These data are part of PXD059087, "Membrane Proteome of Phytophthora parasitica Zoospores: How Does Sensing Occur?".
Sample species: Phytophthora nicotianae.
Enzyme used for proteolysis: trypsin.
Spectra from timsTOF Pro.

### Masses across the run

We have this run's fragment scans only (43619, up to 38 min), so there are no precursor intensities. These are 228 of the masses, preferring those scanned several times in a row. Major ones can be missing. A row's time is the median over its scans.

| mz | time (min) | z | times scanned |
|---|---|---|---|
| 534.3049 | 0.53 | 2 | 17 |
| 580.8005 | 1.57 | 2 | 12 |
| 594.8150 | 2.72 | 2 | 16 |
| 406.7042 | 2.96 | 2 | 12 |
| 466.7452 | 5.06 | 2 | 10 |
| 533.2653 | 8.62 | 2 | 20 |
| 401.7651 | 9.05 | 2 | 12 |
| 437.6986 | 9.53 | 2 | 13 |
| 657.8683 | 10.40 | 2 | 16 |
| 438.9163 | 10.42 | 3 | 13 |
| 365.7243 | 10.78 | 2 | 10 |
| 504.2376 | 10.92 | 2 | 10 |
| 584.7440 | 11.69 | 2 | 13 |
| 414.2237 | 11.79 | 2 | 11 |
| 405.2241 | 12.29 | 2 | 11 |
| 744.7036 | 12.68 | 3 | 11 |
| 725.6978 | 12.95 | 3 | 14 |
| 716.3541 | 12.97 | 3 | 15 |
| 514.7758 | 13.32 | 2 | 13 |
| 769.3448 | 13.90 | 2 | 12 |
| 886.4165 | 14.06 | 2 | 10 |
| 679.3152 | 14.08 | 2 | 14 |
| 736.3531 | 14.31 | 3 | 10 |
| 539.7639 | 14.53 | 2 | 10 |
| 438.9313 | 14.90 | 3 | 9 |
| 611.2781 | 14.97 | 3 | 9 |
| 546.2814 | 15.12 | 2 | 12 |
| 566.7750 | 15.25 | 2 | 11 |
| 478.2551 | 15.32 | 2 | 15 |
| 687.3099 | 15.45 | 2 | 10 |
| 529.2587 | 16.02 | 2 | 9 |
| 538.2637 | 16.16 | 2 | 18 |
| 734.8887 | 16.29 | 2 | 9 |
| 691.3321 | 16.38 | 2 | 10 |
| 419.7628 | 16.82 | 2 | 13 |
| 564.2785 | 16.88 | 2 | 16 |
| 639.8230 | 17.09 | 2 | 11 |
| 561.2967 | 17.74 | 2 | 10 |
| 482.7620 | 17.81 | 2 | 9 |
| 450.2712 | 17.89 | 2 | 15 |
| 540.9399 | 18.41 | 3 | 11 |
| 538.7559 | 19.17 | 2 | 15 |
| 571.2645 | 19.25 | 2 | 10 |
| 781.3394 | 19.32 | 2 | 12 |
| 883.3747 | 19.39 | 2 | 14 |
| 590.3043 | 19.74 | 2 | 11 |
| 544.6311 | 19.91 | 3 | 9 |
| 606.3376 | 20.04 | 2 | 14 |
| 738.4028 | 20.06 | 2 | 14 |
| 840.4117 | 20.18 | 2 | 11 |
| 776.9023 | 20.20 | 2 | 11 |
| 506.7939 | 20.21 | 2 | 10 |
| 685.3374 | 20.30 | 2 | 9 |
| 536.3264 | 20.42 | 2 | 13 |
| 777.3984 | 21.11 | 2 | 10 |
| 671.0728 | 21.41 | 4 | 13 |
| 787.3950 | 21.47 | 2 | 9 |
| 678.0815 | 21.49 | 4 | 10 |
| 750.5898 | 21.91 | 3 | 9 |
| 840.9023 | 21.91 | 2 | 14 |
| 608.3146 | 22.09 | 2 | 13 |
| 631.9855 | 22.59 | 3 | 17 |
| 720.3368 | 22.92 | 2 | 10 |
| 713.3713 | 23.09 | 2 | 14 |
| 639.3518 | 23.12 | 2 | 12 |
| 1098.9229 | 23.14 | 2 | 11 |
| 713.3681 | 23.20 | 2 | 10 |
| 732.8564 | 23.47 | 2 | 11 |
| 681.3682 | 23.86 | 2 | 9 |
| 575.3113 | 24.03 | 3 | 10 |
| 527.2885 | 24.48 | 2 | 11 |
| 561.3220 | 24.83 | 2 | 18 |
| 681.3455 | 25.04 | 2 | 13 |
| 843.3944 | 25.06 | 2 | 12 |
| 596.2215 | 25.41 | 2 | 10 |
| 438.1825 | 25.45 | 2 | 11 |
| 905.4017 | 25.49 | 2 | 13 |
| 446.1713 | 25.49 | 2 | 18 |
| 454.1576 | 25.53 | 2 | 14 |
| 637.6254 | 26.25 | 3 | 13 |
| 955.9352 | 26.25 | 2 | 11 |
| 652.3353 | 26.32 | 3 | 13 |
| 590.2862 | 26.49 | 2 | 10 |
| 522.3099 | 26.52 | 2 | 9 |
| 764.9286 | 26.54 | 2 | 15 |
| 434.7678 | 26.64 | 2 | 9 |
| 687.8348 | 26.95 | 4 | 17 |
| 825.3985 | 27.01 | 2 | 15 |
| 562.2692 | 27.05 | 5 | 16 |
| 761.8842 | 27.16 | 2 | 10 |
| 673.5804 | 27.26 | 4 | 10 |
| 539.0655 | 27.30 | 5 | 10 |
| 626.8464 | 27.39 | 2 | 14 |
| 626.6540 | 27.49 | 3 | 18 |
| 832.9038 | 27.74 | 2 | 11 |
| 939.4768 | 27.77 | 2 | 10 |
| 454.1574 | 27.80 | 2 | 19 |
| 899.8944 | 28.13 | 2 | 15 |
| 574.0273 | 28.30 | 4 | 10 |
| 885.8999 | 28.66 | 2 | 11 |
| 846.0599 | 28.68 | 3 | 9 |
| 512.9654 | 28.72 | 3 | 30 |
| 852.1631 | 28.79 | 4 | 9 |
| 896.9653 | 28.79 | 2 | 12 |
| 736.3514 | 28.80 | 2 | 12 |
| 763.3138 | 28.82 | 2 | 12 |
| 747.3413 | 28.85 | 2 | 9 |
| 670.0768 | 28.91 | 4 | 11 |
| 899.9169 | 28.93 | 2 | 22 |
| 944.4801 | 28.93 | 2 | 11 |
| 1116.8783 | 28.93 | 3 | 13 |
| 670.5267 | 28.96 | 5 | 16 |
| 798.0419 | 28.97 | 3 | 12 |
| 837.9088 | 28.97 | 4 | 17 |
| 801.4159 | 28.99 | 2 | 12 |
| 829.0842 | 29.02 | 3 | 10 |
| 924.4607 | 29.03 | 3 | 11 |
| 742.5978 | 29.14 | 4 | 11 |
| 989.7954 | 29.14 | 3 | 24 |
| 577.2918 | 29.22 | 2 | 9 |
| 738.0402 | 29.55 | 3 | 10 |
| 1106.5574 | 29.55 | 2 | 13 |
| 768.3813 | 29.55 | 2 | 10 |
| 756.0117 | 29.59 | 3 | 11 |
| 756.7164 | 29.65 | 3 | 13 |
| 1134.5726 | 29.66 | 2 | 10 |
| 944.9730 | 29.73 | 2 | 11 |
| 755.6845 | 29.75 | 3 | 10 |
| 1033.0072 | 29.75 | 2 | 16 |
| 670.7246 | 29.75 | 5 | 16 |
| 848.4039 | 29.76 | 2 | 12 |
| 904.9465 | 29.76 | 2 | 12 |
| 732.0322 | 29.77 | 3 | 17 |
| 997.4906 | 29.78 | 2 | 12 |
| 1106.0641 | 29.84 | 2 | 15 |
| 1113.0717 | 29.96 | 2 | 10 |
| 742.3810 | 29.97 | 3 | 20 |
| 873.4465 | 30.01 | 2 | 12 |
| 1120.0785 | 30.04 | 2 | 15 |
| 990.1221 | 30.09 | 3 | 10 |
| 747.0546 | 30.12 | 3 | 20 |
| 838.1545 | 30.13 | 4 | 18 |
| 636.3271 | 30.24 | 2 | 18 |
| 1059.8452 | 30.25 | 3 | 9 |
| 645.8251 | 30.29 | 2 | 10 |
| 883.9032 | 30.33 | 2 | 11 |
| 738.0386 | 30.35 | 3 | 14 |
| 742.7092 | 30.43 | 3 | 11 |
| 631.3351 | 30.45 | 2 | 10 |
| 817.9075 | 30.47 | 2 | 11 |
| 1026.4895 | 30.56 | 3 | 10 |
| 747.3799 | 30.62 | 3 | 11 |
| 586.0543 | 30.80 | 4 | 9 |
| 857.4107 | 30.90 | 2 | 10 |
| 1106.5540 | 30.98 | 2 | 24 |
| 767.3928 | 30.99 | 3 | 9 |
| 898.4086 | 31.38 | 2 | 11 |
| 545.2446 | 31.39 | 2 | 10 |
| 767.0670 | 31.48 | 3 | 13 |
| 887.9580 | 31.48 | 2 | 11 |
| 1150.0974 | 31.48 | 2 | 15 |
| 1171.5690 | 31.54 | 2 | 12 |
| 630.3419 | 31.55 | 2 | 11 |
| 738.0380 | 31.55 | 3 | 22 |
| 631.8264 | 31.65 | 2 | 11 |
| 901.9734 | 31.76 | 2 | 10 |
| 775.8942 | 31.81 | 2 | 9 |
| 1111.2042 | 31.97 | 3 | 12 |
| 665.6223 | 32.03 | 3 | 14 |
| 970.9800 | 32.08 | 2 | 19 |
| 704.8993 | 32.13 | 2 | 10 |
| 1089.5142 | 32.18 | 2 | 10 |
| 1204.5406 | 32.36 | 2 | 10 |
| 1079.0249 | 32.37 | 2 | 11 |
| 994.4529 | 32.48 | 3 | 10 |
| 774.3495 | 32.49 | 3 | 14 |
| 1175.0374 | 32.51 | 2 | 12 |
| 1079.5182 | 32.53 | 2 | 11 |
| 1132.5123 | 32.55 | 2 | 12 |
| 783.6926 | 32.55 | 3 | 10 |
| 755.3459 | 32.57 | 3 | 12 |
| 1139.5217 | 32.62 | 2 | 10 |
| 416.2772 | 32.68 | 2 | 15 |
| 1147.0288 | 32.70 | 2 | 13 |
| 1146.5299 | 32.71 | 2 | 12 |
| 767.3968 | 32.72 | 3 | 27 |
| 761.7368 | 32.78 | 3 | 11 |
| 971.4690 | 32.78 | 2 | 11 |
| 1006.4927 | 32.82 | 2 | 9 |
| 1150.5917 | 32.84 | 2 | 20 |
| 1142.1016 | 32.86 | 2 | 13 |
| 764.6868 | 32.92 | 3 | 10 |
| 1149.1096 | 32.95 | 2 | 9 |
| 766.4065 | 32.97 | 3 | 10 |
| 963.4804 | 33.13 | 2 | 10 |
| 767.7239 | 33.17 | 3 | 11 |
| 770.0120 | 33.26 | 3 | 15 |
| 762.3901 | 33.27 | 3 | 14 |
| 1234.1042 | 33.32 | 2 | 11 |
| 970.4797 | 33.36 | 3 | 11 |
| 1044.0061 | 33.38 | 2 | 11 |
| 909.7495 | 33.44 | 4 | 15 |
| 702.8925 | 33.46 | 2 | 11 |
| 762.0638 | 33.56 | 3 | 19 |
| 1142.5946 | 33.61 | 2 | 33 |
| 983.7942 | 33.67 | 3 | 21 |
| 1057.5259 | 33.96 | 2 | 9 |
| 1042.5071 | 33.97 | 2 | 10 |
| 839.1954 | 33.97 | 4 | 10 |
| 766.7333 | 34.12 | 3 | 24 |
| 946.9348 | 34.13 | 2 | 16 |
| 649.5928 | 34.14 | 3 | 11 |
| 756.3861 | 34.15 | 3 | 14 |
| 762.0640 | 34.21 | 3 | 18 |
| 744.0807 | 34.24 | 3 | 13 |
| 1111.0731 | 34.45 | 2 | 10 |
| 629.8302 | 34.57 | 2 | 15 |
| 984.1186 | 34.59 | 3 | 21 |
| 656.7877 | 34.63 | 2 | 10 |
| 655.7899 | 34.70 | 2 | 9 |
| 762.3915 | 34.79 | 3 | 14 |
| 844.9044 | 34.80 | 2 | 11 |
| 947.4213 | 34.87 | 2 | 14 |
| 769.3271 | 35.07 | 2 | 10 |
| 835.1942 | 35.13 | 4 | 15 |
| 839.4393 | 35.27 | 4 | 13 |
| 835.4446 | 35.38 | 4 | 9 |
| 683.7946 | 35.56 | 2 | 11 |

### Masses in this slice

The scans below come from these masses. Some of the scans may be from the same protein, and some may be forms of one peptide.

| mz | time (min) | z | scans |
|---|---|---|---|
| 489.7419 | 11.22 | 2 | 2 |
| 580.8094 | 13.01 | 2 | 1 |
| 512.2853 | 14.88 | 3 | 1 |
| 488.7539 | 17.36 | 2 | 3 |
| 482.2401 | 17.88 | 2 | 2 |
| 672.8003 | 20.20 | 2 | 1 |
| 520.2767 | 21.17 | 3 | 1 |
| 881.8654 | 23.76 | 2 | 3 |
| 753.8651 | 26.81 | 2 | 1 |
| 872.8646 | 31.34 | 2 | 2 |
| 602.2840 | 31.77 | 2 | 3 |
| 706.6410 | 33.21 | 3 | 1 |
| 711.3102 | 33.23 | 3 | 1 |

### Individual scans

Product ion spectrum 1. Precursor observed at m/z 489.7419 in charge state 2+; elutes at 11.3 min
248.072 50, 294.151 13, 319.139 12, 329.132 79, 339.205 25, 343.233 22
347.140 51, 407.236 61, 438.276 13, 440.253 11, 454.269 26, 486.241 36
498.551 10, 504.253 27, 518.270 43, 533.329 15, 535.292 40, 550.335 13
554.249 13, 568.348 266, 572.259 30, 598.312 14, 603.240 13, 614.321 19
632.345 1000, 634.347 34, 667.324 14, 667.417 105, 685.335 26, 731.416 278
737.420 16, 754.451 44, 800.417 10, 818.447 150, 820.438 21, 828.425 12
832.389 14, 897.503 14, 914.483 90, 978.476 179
Proposed peptide: C[Carbamidomethyl]SVPQIM[Oxidation]K (prob. 99%)
From: Cytochrome b-c1 complex subunit 6 (L914_10641, W2IU60)
Fragment assignments: 248.072 b2+ | 294.151 y2+ | 319.139 a3+ | 329.132 b3-H2O+ | 339.205 internal-PQI | 343.233 y3-CH4SO+ | 347.140 b3+ | 407.236 y3+ | 438.276 internal-VPQI | 486.241 internal-PQIM[Oxidation] | 518.270 y4-NH3+ | 535.292 y4+ | 554.249 b5-H2O+ | 568.348 y5-CH4SO+ | 572.259 b5+ | 632.345 y5+ | 667.324 b6-H2O+ | 667.417 y6-CH4SO+ | 685.335 b6+ | 731.416 y6+ | 754.451 y7-CH4SO+ | 818.447 y7+ | 832.389 b7+ | 978.476 parent+

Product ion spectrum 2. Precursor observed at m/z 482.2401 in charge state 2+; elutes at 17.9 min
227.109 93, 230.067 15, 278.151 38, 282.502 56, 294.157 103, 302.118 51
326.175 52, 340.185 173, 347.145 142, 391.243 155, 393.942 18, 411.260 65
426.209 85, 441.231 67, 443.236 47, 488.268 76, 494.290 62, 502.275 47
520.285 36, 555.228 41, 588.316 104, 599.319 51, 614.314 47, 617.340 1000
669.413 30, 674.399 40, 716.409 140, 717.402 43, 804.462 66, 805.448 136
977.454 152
Compared with scan 1, the neutral mass is about 15.00 Da lighter. Recurring here: that scan's b3+. Shifted by that mass: scan 1's y4+ to 520.285, y5+ to 617.340, y6+ to 716.409.
Proposed peptide: C[Carbamidomethyl]SVPQ[Deamidated]IMK (prob. 99%)
From: Cytochrome b-c1 complex subunit 6 (L914_10641, W2IU60)
Fragment assignments: 278.151 y2+ | 326.175 internal-VPQ[Deamidated] | 347.145 b3+ | 391.243 y3+ | 502.275 y4-H2O+ | 520.285 y4+ | 555.228 b5-H2O+ | 617.340 y5+ | 716.409 y6+

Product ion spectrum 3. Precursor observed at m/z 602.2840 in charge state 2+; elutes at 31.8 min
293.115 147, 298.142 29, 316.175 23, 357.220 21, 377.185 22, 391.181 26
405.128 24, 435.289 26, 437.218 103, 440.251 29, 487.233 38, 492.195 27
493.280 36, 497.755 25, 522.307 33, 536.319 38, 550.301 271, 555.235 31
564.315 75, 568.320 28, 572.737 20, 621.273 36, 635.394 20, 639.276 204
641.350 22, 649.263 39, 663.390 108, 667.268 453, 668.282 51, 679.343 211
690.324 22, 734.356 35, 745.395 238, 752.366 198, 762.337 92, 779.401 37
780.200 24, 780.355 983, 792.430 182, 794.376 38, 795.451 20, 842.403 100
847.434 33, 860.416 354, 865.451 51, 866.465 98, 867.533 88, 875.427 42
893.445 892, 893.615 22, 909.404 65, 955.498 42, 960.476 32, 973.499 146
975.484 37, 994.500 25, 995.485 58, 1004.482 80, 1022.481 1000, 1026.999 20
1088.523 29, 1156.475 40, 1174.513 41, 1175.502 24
Proposed peptide: unidentified

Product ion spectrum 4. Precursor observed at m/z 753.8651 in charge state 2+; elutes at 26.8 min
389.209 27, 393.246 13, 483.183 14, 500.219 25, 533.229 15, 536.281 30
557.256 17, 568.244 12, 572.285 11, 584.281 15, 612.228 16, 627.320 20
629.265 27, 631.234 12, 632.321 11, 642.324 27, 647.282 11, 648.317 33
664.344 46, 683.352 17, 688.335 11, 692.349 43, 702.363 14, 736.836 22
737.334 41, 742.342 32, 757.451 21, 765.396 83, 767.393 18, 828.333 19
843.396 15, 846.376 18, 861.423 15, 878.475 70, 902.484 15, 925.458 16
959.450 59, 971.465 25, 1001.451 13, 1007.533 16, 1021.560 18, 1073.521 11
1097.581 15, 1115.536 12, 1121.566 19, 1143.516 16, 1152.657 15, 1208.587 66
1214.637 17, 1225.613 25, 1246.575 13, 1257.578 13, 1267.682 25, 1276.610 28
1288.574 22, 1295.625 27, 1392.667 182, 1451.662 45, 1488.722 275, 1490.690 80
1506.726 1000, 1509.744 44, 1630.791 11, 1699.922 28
Proposed peptide: NPSSNELTQFVDR (prob. 99%)
From: AGC/GRK/BARK protein kinase (L914_19670, W2M9N2)
Fragment assignments: 389.209 y3+ | 483.183 b5-NH3+ | 500.219 b5+ | 536.281 y4+ | 612.228 b6-NH3+ | 629.265 b6+ | 648.317 y11++ | 664.344 y5+ | 688.335 y12-NH3++ | 742.342 b7+ | 765.396 y6+ | 843.396 b8+ | 878.475 y7+ | 1007.533 y8+ | 1121.566 y9+ | 1208.587 y10+ | 1295.625 y11+ | 1392.667 y12+ | 1506.726 parent+

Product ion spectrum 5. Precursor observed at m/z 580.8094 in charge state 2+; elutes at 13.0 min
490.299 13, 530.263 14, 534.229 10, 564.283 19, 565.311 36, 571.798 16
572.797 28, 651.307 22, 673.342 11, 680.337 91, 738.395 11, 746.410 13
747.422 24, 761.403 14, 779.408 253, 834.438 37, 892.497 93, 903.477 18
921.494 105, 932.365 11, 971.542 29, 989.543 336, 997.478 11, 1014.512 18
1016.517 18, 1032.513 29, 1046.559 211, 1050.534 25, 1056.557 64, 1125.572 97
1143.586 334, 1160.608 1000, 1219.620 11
Proposed peptide: NGPIVDRFDK (prob. 99%)
From: Mitochondrial cardiolipin hydrolase (L915_05495, W2LKW9)
Fragment assignments: 534.229 internal-DRFD | 565.311 y4+ | 571.798 parent-H2O++ | 680.337 y5+ | 761.403 y6-H2O+ | 779.408 y6+ | 892.497 y7+ | 971.542 y8-H2O+ | 989.543 y8+ | 997.478 b9-NH3+ | 1014.512 b9+ | 1046.559 y9+ | 1160.608 parent+

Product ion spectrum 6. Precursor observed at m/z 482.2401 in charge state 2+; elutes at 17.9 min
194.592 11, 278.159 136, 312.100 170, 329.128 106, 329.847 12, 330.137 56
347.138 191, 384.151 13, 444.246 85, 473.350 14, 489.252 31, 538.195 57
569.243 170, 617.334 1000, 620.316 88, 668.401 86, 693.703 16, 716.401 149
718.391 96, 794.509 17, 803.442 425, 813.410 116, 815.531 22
The same precursor as scan 2 and at about the same time. The peaks in common include that scan's b3+, y5+ and y6+.
Proposed peptide: C[Carbamidomethyl]SVPQ[Deamidated]IMK (prob. 65%)
From: Cytochrome b-c1 complex subunit 6 (L914_10641, W2IU60), if the peptide is right
Fragment assignments: 329.128 b3-H2O+ | 347.138 b3+ | 617.334 y5+ | 716.401 y6+ | 803.442 y7+

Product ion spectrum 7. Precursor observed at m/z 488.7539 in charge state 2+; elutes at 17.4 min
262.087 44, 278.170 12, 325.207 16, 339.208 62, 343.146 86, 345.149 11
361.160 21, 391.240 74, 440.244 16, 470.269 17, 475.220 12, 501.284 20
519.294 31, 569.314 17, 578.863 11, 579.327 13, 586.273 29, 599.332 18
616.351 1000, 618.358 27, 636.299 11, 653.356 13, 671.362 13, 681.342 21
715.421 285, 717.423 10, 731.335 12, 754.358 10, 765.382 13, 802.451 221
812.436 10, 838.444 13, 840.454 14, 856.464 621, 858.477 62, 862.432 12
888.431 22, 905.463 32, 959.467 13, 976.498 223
Proposed peptide: C[Propionamide]SVPQIMK (prob. 90%)
From: Cytochrome b-c1 complex subunit 6 (L914_10641, W2IU60)
Fragment assignments: 262.087 b2+ | 343.146 b3-H2O+ | 361.160 b3+ | 391.240 y3+ | 519.294 y4+ | 586.273 b5+ | 599.332 y5-NH3+ | 616.351 y5+ | 681.342 b6-H2O+ | 715.421 y6+ | 802.451 y7+ | 976.498 parent+

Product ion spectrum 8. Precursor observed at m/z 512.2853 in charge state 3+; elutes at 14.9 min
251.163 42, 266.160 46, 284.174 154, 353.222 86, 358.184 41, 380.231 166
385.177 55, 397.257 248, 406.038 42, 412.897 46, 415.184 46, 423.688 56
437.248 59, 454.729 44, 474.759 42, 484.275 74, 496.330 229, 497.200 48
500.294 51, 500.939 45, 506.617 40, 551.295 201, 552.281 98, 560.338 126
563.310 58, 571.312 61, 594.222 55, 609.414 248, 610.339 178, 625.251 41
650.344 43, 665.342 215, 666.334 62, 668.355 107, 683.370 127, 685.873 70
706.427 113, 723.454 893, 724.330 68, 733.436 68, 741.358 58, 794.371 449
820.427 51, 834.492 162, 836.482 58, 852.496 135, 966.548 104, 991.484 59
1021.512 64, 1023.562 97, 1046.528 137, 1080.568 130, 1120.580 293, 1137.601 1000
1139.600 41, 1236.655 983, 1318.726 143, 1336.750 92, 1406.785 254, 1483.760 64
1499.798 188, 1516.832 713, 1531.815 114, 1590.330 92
Proposed peptide: QAVVGNNENLVIHK (prob. 99%)
From: Mitochondrial cardiolipin hydrolase (L915_05495, W2LKW9)
Fragment assignments: 266.160 y2-H2O+ | 284.174 y2+ | 380.231 b4-H2O+ | 397.257 y3+ | 412.897 y11+++ | 437.248 b5-H2O+ | 474.759 y8-H2O++ | 496.330 y4+ | 506.617 parent-NH3+++ | 551.295 b6-H2O+ | 552.281 b6-NH3+ | 609.414 y5+ | 665.342 b7-H2O+ | 685.873 b13-H2O++ | 706.427 y6-NH3+ | 723.454 y6+ | 794.371 b8-H2O+ | 834.492 y7-H2O+ | 852.496 y7+ | 966.548 y8+ | 1021.512 b10-H2O+ | 1080.568 y9+ | 1120.580 b11-H2O+ | 1137.601 y10+ | 1236.655 y11+ | 1318.726 y12-NH3+ | 1406.785 y13+

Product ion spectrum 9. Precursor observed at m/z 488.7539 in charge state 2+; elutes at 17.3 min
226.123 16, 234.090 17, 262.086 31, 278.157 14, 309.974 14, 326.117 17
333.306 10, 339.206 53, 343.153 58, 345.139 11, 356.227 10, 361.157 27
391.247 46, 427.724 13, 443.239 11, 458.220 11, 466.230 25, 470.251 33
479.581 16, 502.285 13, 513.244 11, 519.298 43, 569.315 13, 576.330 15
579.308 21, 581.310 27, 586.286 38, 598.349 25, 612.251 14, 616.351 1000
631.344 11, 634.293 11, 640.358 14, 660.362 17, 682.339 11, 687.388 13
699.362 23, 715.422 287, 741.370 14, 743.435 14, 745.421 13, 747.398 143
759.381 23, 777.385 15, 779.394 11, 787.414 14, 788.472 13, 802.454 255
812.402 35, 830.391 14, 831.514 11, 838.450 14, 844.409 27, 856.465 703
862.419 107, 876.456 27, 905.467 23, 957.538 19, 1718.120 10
Same precursor as scan 7 and at about the same time. Shared peaks include that scan's b2+, b3+, y4+, y5+, y6+ and y7+.
Proposed peptide: C[Propionamide]SVPQIMK (prob. 90%)
From: Cytochrome b-c1 complex subunit 6 (L914_10641, W2IU60)
Fragment assignments: 234.090 a2+ | 262.086 b2+ | 278.157 y2+ | 339.206 internal-PQI | 361.157 b3+ | 519.298 y4+ | 616.351 y5+ | 699.362 b6+ | 715.422 y6+ | 802.454 y7+ | 830.391 b7+

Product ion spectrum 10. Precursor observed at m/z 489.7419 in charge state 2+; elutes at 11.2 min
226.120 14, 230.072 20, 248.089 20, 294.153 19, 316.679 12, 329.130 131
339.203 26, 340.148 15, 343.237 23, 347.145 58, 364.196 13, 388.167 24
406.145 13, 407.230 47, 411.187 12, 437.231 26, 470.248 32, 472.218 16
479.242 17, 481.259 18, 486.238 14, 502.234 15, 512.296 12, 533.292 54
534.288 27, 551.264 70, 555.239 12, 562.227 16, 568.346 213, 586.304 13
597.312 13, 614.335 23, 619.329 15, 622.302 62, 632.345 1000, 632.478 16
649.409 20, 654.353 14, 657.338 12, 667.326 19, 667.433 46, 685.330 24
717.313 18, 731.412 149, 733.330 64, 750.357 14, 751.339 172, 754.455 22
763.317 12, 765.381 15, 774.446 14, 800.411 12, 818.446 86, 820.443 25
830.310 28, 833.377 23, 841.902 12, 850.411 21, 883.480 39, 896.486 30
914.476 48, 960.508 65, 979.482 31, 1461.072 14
The same precursor as scan 1 and at about the same time. Shared peaks include that scan's b3+, b6+, y2+, y3+, y5+, y6+ and y7+.
Proposed peptide: C[Carbamidomethyl]SVPQIM[Oxidation]K (prob. 99%)
From: Cytochrome b-c1 complex subunit 6 (L914_10641, W2IU60)
Fragment assignments: 226.120 internal-PQ | 294.153 y2+ | 316.679 y5++ | 329.130 b3-H2O+ | 339.203 internal-PQI | 343.237 y3-CH4SO+ | 347.145 b3+ | 407.230 y3+ | 486.238 internal-PQIM[Oxidation] | 568.346 y5-CH4SO+ | 632.345 y5+ | 657.338 a6+ | 667.326 b6-H2O+ | 685.330 b6+ | 731.412 y6+ | 818.446 y7+

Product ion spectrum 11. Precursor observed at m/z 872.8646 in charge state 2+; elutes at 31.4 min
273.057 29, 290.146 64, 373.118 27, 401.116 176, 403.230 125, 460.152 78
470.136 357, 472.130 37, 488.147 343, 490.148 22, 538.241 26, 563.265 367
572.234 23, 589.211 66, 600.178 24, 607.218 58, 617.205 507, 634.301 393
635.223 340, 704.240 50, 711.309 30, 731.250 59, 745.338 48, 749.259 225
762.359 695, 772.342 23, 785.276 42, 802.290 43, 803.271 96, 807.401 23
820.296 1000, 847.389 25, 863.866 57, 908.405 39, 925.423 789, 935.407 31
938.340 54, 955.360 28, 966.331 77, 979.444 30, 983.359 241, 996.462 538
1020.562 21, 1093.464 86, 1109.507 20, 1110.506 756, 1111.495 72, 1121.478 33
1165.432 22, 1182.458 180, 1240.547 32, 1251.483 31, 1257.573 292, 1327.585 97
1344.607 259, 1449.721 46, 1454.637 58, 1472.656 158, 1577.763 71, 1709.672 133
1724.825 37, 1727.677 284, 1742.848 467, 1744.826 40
Proposed peptide: C[Pyro-carbamidomethyl]EQSFNAYQAC[Carbamidomethyl]LDR (prob. 75%)
From: Cytochrome b-c1 complex subunit 6 (L914_10641, W2IU60), if the peptide is right
Fragment assignments: 273.057 b2+ | 290.146 y2+ | 373.118 a3+ | 401.116 b3+ | 403.230 y3+ | 460.152 a4+ | 470.136 b4-H2O+ | 488.147 b4+ | 563.265 y4+ | 617.205 b5-H2O+ | 634.301 y5+ | 731.250 b6-H2O+ | 745.338 y6-NH3+ | 749.259 b6+ | 762.359 y6+ | 802.290 b7-H2O+ | 803.271 b7-NH3+ | 820.296 b7+ | 908.405 y7-NH3+ | 925.423 y7+ | 955.360 a8+ | 966.331 b8-NH3+ | 979.444 y8-NH3+ | 983.359 b8+ | 996.462 y8+ | 1110.506 y9+ | 1165.432 b10-NH3+ | 1182.458 b10+ | 1240.547 y10-NH3+ | 1257.573 y10+ | 1327.585 y11-NH3+ | 1344.607 y11+ | 1472.656 y12+

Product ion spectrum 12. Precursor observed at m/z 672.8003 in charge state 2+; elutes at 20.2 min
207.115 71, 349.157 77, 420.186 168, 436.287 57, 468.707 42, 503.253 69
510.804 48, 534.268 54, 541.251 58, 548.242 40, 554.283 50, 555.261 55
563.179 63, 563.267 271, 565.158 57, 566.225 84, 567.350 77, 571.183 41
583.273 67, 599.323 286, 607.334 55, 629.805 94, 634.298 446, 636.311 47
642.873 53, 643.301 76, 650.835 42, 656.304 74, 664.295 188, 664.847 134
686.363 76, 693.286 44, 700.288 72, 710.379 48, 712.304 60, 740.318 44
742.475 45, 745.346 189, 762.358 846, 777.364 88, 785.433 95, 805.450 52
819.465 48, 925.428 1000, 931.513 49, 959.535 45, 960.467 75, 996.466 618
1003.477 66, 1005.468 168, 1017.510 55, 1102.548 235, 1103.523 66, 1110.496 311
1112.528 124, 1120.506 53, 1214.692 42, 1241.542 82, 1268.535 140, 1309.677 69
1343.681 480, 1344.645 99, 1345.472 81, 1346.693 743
Proposed peptide: SFNAYQAC[Carbamidomethyl]LDR (prob. 99%)
From: Cytochrome b-c1 complex subunit 6 (L914_10641, W2IU60)
Fragment assignments: 207.115 a2+ | 349.157 b3+ | 420.186 b4+ | 563.267 y4+ | 566.225 b5-NH3+ | 634.298 y5+ | 664.295 parent-NH3++ | 693.286 b6-H2O+ | 745.346 y6-NH3+ | 762.358 y6+ | 925.428 y7+ | 996.466 y8+ | 1110.496 y9+

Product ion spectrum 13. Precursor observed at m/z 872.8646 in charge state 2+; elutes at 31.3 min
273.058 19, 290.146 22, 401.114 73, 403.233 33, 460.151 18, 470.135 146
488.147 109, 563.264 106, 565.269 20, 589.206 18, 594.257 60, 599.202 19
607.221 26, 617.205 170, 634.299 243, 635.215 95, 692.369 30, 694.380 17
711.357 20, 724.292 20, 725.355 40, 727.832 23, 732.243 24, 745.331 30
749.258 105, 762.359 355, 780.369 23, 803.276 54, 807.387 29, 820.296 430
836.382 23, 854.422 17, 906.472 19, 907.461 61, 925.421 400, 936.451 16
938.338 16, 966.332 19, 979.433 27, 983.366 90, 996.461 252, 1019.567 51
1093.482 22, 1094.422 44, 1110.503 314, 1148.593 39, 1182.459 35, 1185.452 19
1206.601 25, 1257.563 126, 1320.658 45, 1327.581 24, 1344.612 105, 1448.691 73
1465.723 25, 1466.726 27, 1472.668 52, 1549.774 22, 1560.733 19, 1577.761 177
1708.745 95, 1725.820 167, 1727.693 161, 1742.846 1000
Against scan 12, the neutral mass is about 400.13 Da heavier. The peaks in common include that scan's y4+, y5+, y6+, y7+, y8+ and y9+. Moved by the same mass: scan 12's b4+ to 820.296 (b7+ here).
Proposed peptide: C[Pyro-carbamidomethyl]EQSFNAYQAC[Carbamidomethyl]LDR (prob. 75%)
From: Cytochrome b-c1 complex subunit 6 (L914_10641, W2IU60), if the peptide is right
Fragment assignments: 273.058 b2+ | 290.146 y2+ | 401.114 b3+ | 403.233 y3+ | 460.151 a4+ | 470.135 b4-H2O+ | 488.147 b4+ | 563.264 y4+ | 607.221 a5+ | 617.205 b5-H2O+ | 634.299 y5+ | 635.215 b5+ | 727.832 y12-H2O++ | 732.243 b6-NH3+ | 745.331 y6-NH3+ | 749.258 b6+ | 762.359 y6+ | 803.276 b7-NH3+ | 820.296 b7+ | 925.421 y7+ | 966.332 b8-NH3+ | 979.433 y8-NH3+ | 983.366 b8+ | 996.461 y8+ | 1093.482 y9-NH3+ | 1110.503 y9+ | 1182.459 b10+ | 1257.563 y10+ | 1327.581 y11-NH3+ | 1344.612 y11+ | 1472.668 y12+

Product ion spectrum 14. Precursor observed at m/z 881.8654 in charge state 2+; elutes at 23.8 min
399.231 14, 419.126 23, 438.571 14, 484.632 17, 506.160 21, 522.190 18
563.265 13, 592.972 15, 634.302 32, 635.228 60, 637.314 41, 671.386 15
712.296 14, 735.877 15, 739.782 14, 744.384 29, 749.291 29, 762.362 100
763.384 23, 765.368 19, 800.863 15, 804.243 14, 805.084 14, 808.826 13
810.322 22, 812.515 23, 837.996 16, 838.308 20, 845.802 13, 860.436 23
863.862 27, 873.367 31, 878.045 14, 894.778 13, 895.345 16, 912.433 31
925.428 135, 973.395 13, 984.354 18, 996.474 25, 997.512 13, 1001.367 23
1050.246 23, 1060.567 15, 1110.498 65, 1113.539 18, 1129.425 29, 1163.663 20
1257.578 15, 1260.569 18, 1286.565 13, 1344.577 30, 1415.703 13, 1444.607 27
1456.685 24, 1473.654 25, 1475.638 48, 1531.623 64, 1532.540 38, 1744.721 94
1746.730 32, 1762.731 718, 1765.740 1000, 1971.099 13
Against scan 12, this peptide measures about 418.13 Da heavier. The peaks in common include that scan's y4+, y5+, y6+, y7+, y8+ and y9+. Shifted by that mass: scan 12's b4+ to 838.308 (b7+ here).
Proposed peptide: C[Carbamidomethyl]EQ[Deamidated]SFNAYQAC[Carbamidomethyl]LDR (prob. 99%)
From: Cytochrome b-c1 complex subunit 6 (L914_10641, W2IU60)
Fragment assignments: 419.126 b3+ | 506.160 b4+ | 563.265 y4+ | 634.302 y5+ | 762.362 y6+ | 838.308 b7+ | 925.428 y7+ | 984.354 b8-NH3+ | 996.474 y8+ | 1001.367 b8+ | 1110.498 y9+ | 1129.425 b9+ | 1257.578 y10+ | 1473.654 y12+ | 1762.731 parent+

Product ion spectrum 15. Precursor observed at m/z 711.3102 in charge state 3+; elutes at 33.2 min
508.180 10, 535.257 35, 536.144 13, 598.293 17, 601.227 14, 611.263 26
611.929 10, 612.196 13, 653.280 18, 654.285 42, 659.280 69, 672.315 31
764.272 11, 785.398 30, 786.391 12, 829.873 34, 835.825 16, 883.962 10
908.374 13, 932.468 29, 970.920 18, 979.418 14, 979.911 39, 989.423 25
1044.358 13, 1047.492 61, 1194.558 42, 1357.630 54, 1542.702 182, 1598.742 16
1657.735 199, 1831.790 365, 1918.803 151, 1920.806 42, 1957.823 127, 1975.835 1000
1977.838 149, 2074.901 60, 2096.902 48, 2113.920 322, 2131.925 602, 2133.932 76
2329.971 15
Proposed peptide: GVGSC[Propionamide]DGQYFDFLHC[Carbamidomethyl]IDK (prob. 85%)
From: Cytochrome b-c1 complex subunit 6 (L914_10641, W2IU60)
Fragment assignments: 535.257 y4+ | 659.280 y16+++ | 672.315 y5+ | 785.398 y6+ | 932.468 y7+ | 979.418 y16-H2O++ | 979.911 y16-NH3++ | 1047.492 y8+ | 1194.558 y9+ | 1357.630 y10+ | 1542.702 y12+ | 1657.735 y13+ | 1831.790 y14+ | 1918.803 y15+ | 1957.823 y16-H2O+ | 1975.835 y16+ | 2074.901 y17+ | 2131.925 parent+

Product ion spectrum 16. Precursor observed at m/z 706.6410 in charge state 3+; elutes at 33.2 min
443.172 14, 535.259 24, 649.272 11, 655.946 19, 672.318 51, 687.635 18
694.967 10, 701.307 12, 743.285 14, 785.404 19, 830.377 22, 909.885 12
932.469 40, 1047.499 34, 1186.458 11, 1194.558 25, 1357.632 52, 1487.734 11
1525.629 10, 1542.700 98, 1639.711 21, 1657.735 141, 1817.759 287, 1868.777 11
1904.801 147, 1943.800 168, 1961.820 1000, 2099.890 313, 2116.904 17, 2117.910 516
Against scan 15, this peptide measures about 14.01 Da lighter. The peaks in common include scan 15's y5+, y6+, y7+, y8+, y9+, y10+, y12+ and y13+. Moved by the same mass: that scan's y14+ to 1817.759, y15+ to 1904.801, y16+ to 1961.820.
Proposed peptide: GVGSC[Carbamidomethyl]DGQYFDFLHC[Carbamidomethyl]IDK (prob. 99%)
From: Cytochrome b-c1 complex subunit 6 (L914_10641, W2IU60)
Fragment assignments: 443.172 b5-H2O+ | 535.259 y4+ | 672.318 y5+ | 687.635 y17+++ | 743.285 b8-H2O+ | 785.404 y6+ | 932.469 y7+ | 1047.499 y8+ | 1186.458 b11+ | 1194.558 y9+ | 1357.632 y10+ | 1542.700 y12+ | 1639.711 y13-H2O+ | 1657.735 y13+ | 1817.759 y14+ | 1904.801 y15+ | 1943.800 y16-H2O+ | 1961.820 y16+ | 2117.910 parent+

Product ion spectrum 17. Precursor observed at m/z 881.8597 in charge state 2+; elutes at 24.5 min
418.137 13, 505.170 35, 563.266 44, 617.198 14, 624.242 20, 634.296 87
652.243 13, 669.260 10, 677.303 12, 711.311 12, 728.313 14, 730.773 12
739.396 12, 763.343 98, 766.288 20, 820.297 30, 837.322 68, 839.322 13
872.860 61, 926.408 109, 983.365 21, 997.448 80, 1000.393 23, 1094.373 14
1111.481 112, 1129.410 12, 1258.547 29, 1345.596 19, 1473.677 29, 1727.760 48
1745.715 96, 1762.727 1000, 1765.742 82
Same precursor as scan 14. A modification may sit on another residue here, which would move the fragments between the two sites. Recurring here: scan 14's b9+, y4+ and y5+.
Proposed peptide: C[Carbamidomethyl]EQSFNAYQ[Deamidated]AC[Carbamidomethyl]LDR (prob. 99%)
From: Cytochrome b-c1 complex subunit 6 (L914_10641, W2IU60)
Fragment assignments: 418.137 b3+ | 505.170 b4+ | 563.266 y4+ | 634.296 y5+ | 652.243 b5+ | 728.313 y12-H2O++ | 763.343 y6+ | 766.288 b6+ | 820.297 b7-NH3+ | 837.322 b7+ | 872.860 parent-H2O++ | 926.408 y7+ | 983.365 b8-NH3+ | 997.448 y8+ | 1000.393 b8+ | 1111.481 y9+ | 1129.410 b9+ | 1258.547 y10+ | 1345.596 y11+ | 1762.727 parent+

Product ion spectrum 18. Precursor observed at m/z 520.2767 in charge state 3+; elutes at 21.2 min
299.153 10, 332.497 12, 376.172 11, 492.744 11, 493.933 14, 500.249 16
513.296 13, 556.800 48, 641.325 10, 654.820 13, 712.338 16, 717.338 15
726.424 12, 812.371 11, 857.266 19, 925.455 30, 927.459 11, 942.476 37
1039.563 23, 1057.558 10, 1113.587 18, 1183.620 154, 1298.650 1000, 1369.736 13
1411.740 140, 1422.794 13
Proposed peptide: FIDAGIPVRDDNAR (prob. 90%)
From: Mitochondrial cardiolipin hydrolase (L915_05495, W2LKW9)
Fragment assignments: 556.800 y10++ | 641.325 y12-NH3++ | 925.455 y8-NH3+ | 942.476 y8+ | 1183.620 y11+ | 1298.650 y12+ | 1411.740 y13+

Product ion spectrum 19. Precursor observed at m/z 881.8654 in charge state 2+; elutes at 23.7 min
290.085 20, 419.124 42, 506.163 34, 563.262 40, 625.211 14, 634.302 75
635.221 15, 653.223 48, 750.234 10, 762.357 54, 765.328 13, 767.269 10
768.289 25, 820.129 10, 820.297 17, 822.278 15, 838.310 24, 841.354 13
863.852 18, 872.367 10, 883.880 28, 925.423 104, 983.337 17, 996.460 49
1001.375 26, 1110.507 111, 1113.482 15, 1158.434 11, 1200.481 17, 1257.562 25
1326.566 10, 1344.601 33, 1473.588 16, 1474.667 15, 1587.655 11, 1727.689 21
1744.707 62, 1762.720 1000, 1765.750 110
The same precursor as scan 14 and at about the same time. The peaks in common include scan 14's b8+, y4+, y5+, y6+, y7+, y8+, y9+ and y10+.
Proposed peptide: C[Carbamidomethyl]EQ[Deamidated]SFNAYQAC[Carbamidomethyl]LDR (prob. 99%)
From: Cytochrome b-c1 complex subunit 6 (L914_10641, W2IU60)
Fragment assignments: 290.085 b2+ | 419.124 b3+ | 506.163 b4+ | 563.262 y4+ | 634.302 y5+ | 635.221 b5-H2O+ | 653.223 b5+ | 750.234 b6-NH3+ | 762.357 y6+ | 767.269 b6+ | 820.297 b7-H2O+ | 838.310 b7+ | 925.423 y7+ | 996.460 y8+ | 1001.375 b8+ | 1110.507 y9+ | 1200.481 b10+ | 1257.562 y10+ | 1344.601 y11+ | 1473.588 b12+ | 1762.720 parent+

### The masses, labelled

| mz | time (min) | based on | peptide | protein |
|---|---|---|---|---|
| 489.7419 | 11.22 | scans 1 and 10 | C[Carbamidomethyl]SVPQIM[Oxidation]K | Cytochrome b-c1 complex subunit 6 (W2IU60) |
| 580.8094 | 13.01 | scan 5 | NGPIVDRFDK | Mitochondrial cardiolipin hydrolase (W2LKW9) |
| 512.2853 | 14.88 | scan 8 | QAVVGNNENLVIHK | Mitochondrial cardiolipin hydrolase (W2LKW9) |
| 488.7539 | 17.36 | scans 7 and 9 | C[Propionamide]SVPQIMK | Cytochrome b-c1 complex subunit 6 (W2IU60) |
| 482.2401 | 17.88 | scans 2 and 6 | C[Carbamidomethyl]SVPQ[Deamidated]IMK | Cytochrome b-c1 complex subunit 6 (W2IU60) |
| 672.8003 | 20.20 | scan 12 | SFNAYQAC[Carbamidomethyl]LDR | Cytochrome b-c1 complex subunit 6 (W2IU60) |
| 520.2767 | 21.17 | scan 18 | FIDAGIPVRDDNAR | Mitochondrial cardiolipin hydrolase (W2LKW9) |
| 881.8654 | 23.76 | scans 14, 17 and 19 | C[Carbamidomethyl]EQSFNAYQ[Deamidated]AC[Carbamidomethyl]LDR | Cytochrome b-c1 complex subunit 6 (W2IU60) |
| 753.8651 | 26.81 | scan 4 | NPSSNELTQFVDR | AGC/GRK/BARK protein kinase (W2M9N2) |
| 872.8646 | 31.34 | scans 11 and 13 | C[Pyro-carbamidomethyl]EQSFNAYQAC[Carbamidomethyl]LDR (uncertain) | Cytochrome b-c1 complex subunit 6 (W2IU60), if the peptide is right |
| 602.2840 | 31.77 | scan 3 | unassigned | - |
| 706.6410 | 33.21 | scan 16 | GVGSC[Carbamidomethyl]DGQYFDFLHC[Carbamidomethyl]IDK | Cytochrome b-c1 complex subunit 6 (W2IU60) |
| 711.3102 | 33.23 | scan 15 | GVGSC[Propionamide]DGQYFDFLHC[Carbamidomethyl]IDK | Cytochrome b-c1 complex subunit 6 (W2IU60) |

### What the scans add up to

- Scans 1, 2, 7, 9, 10, 12, 14, 15, 16, 17 and 19: 4 peptides of Cytochrome b-c1 complex subunit 6 (L914_10641, W2IU60). These scans cover residues 21-34 and 39-64 of its 67 residues. Scans 6, 11 and 13 may belong here too.
- Scans 5, 8 and 18: 3 peptides of Mitochondrial cardiolipin hydrolase (L915_05495, W2LKW9). These scans cover residues 193-206 and 231-254 of its 265 residues.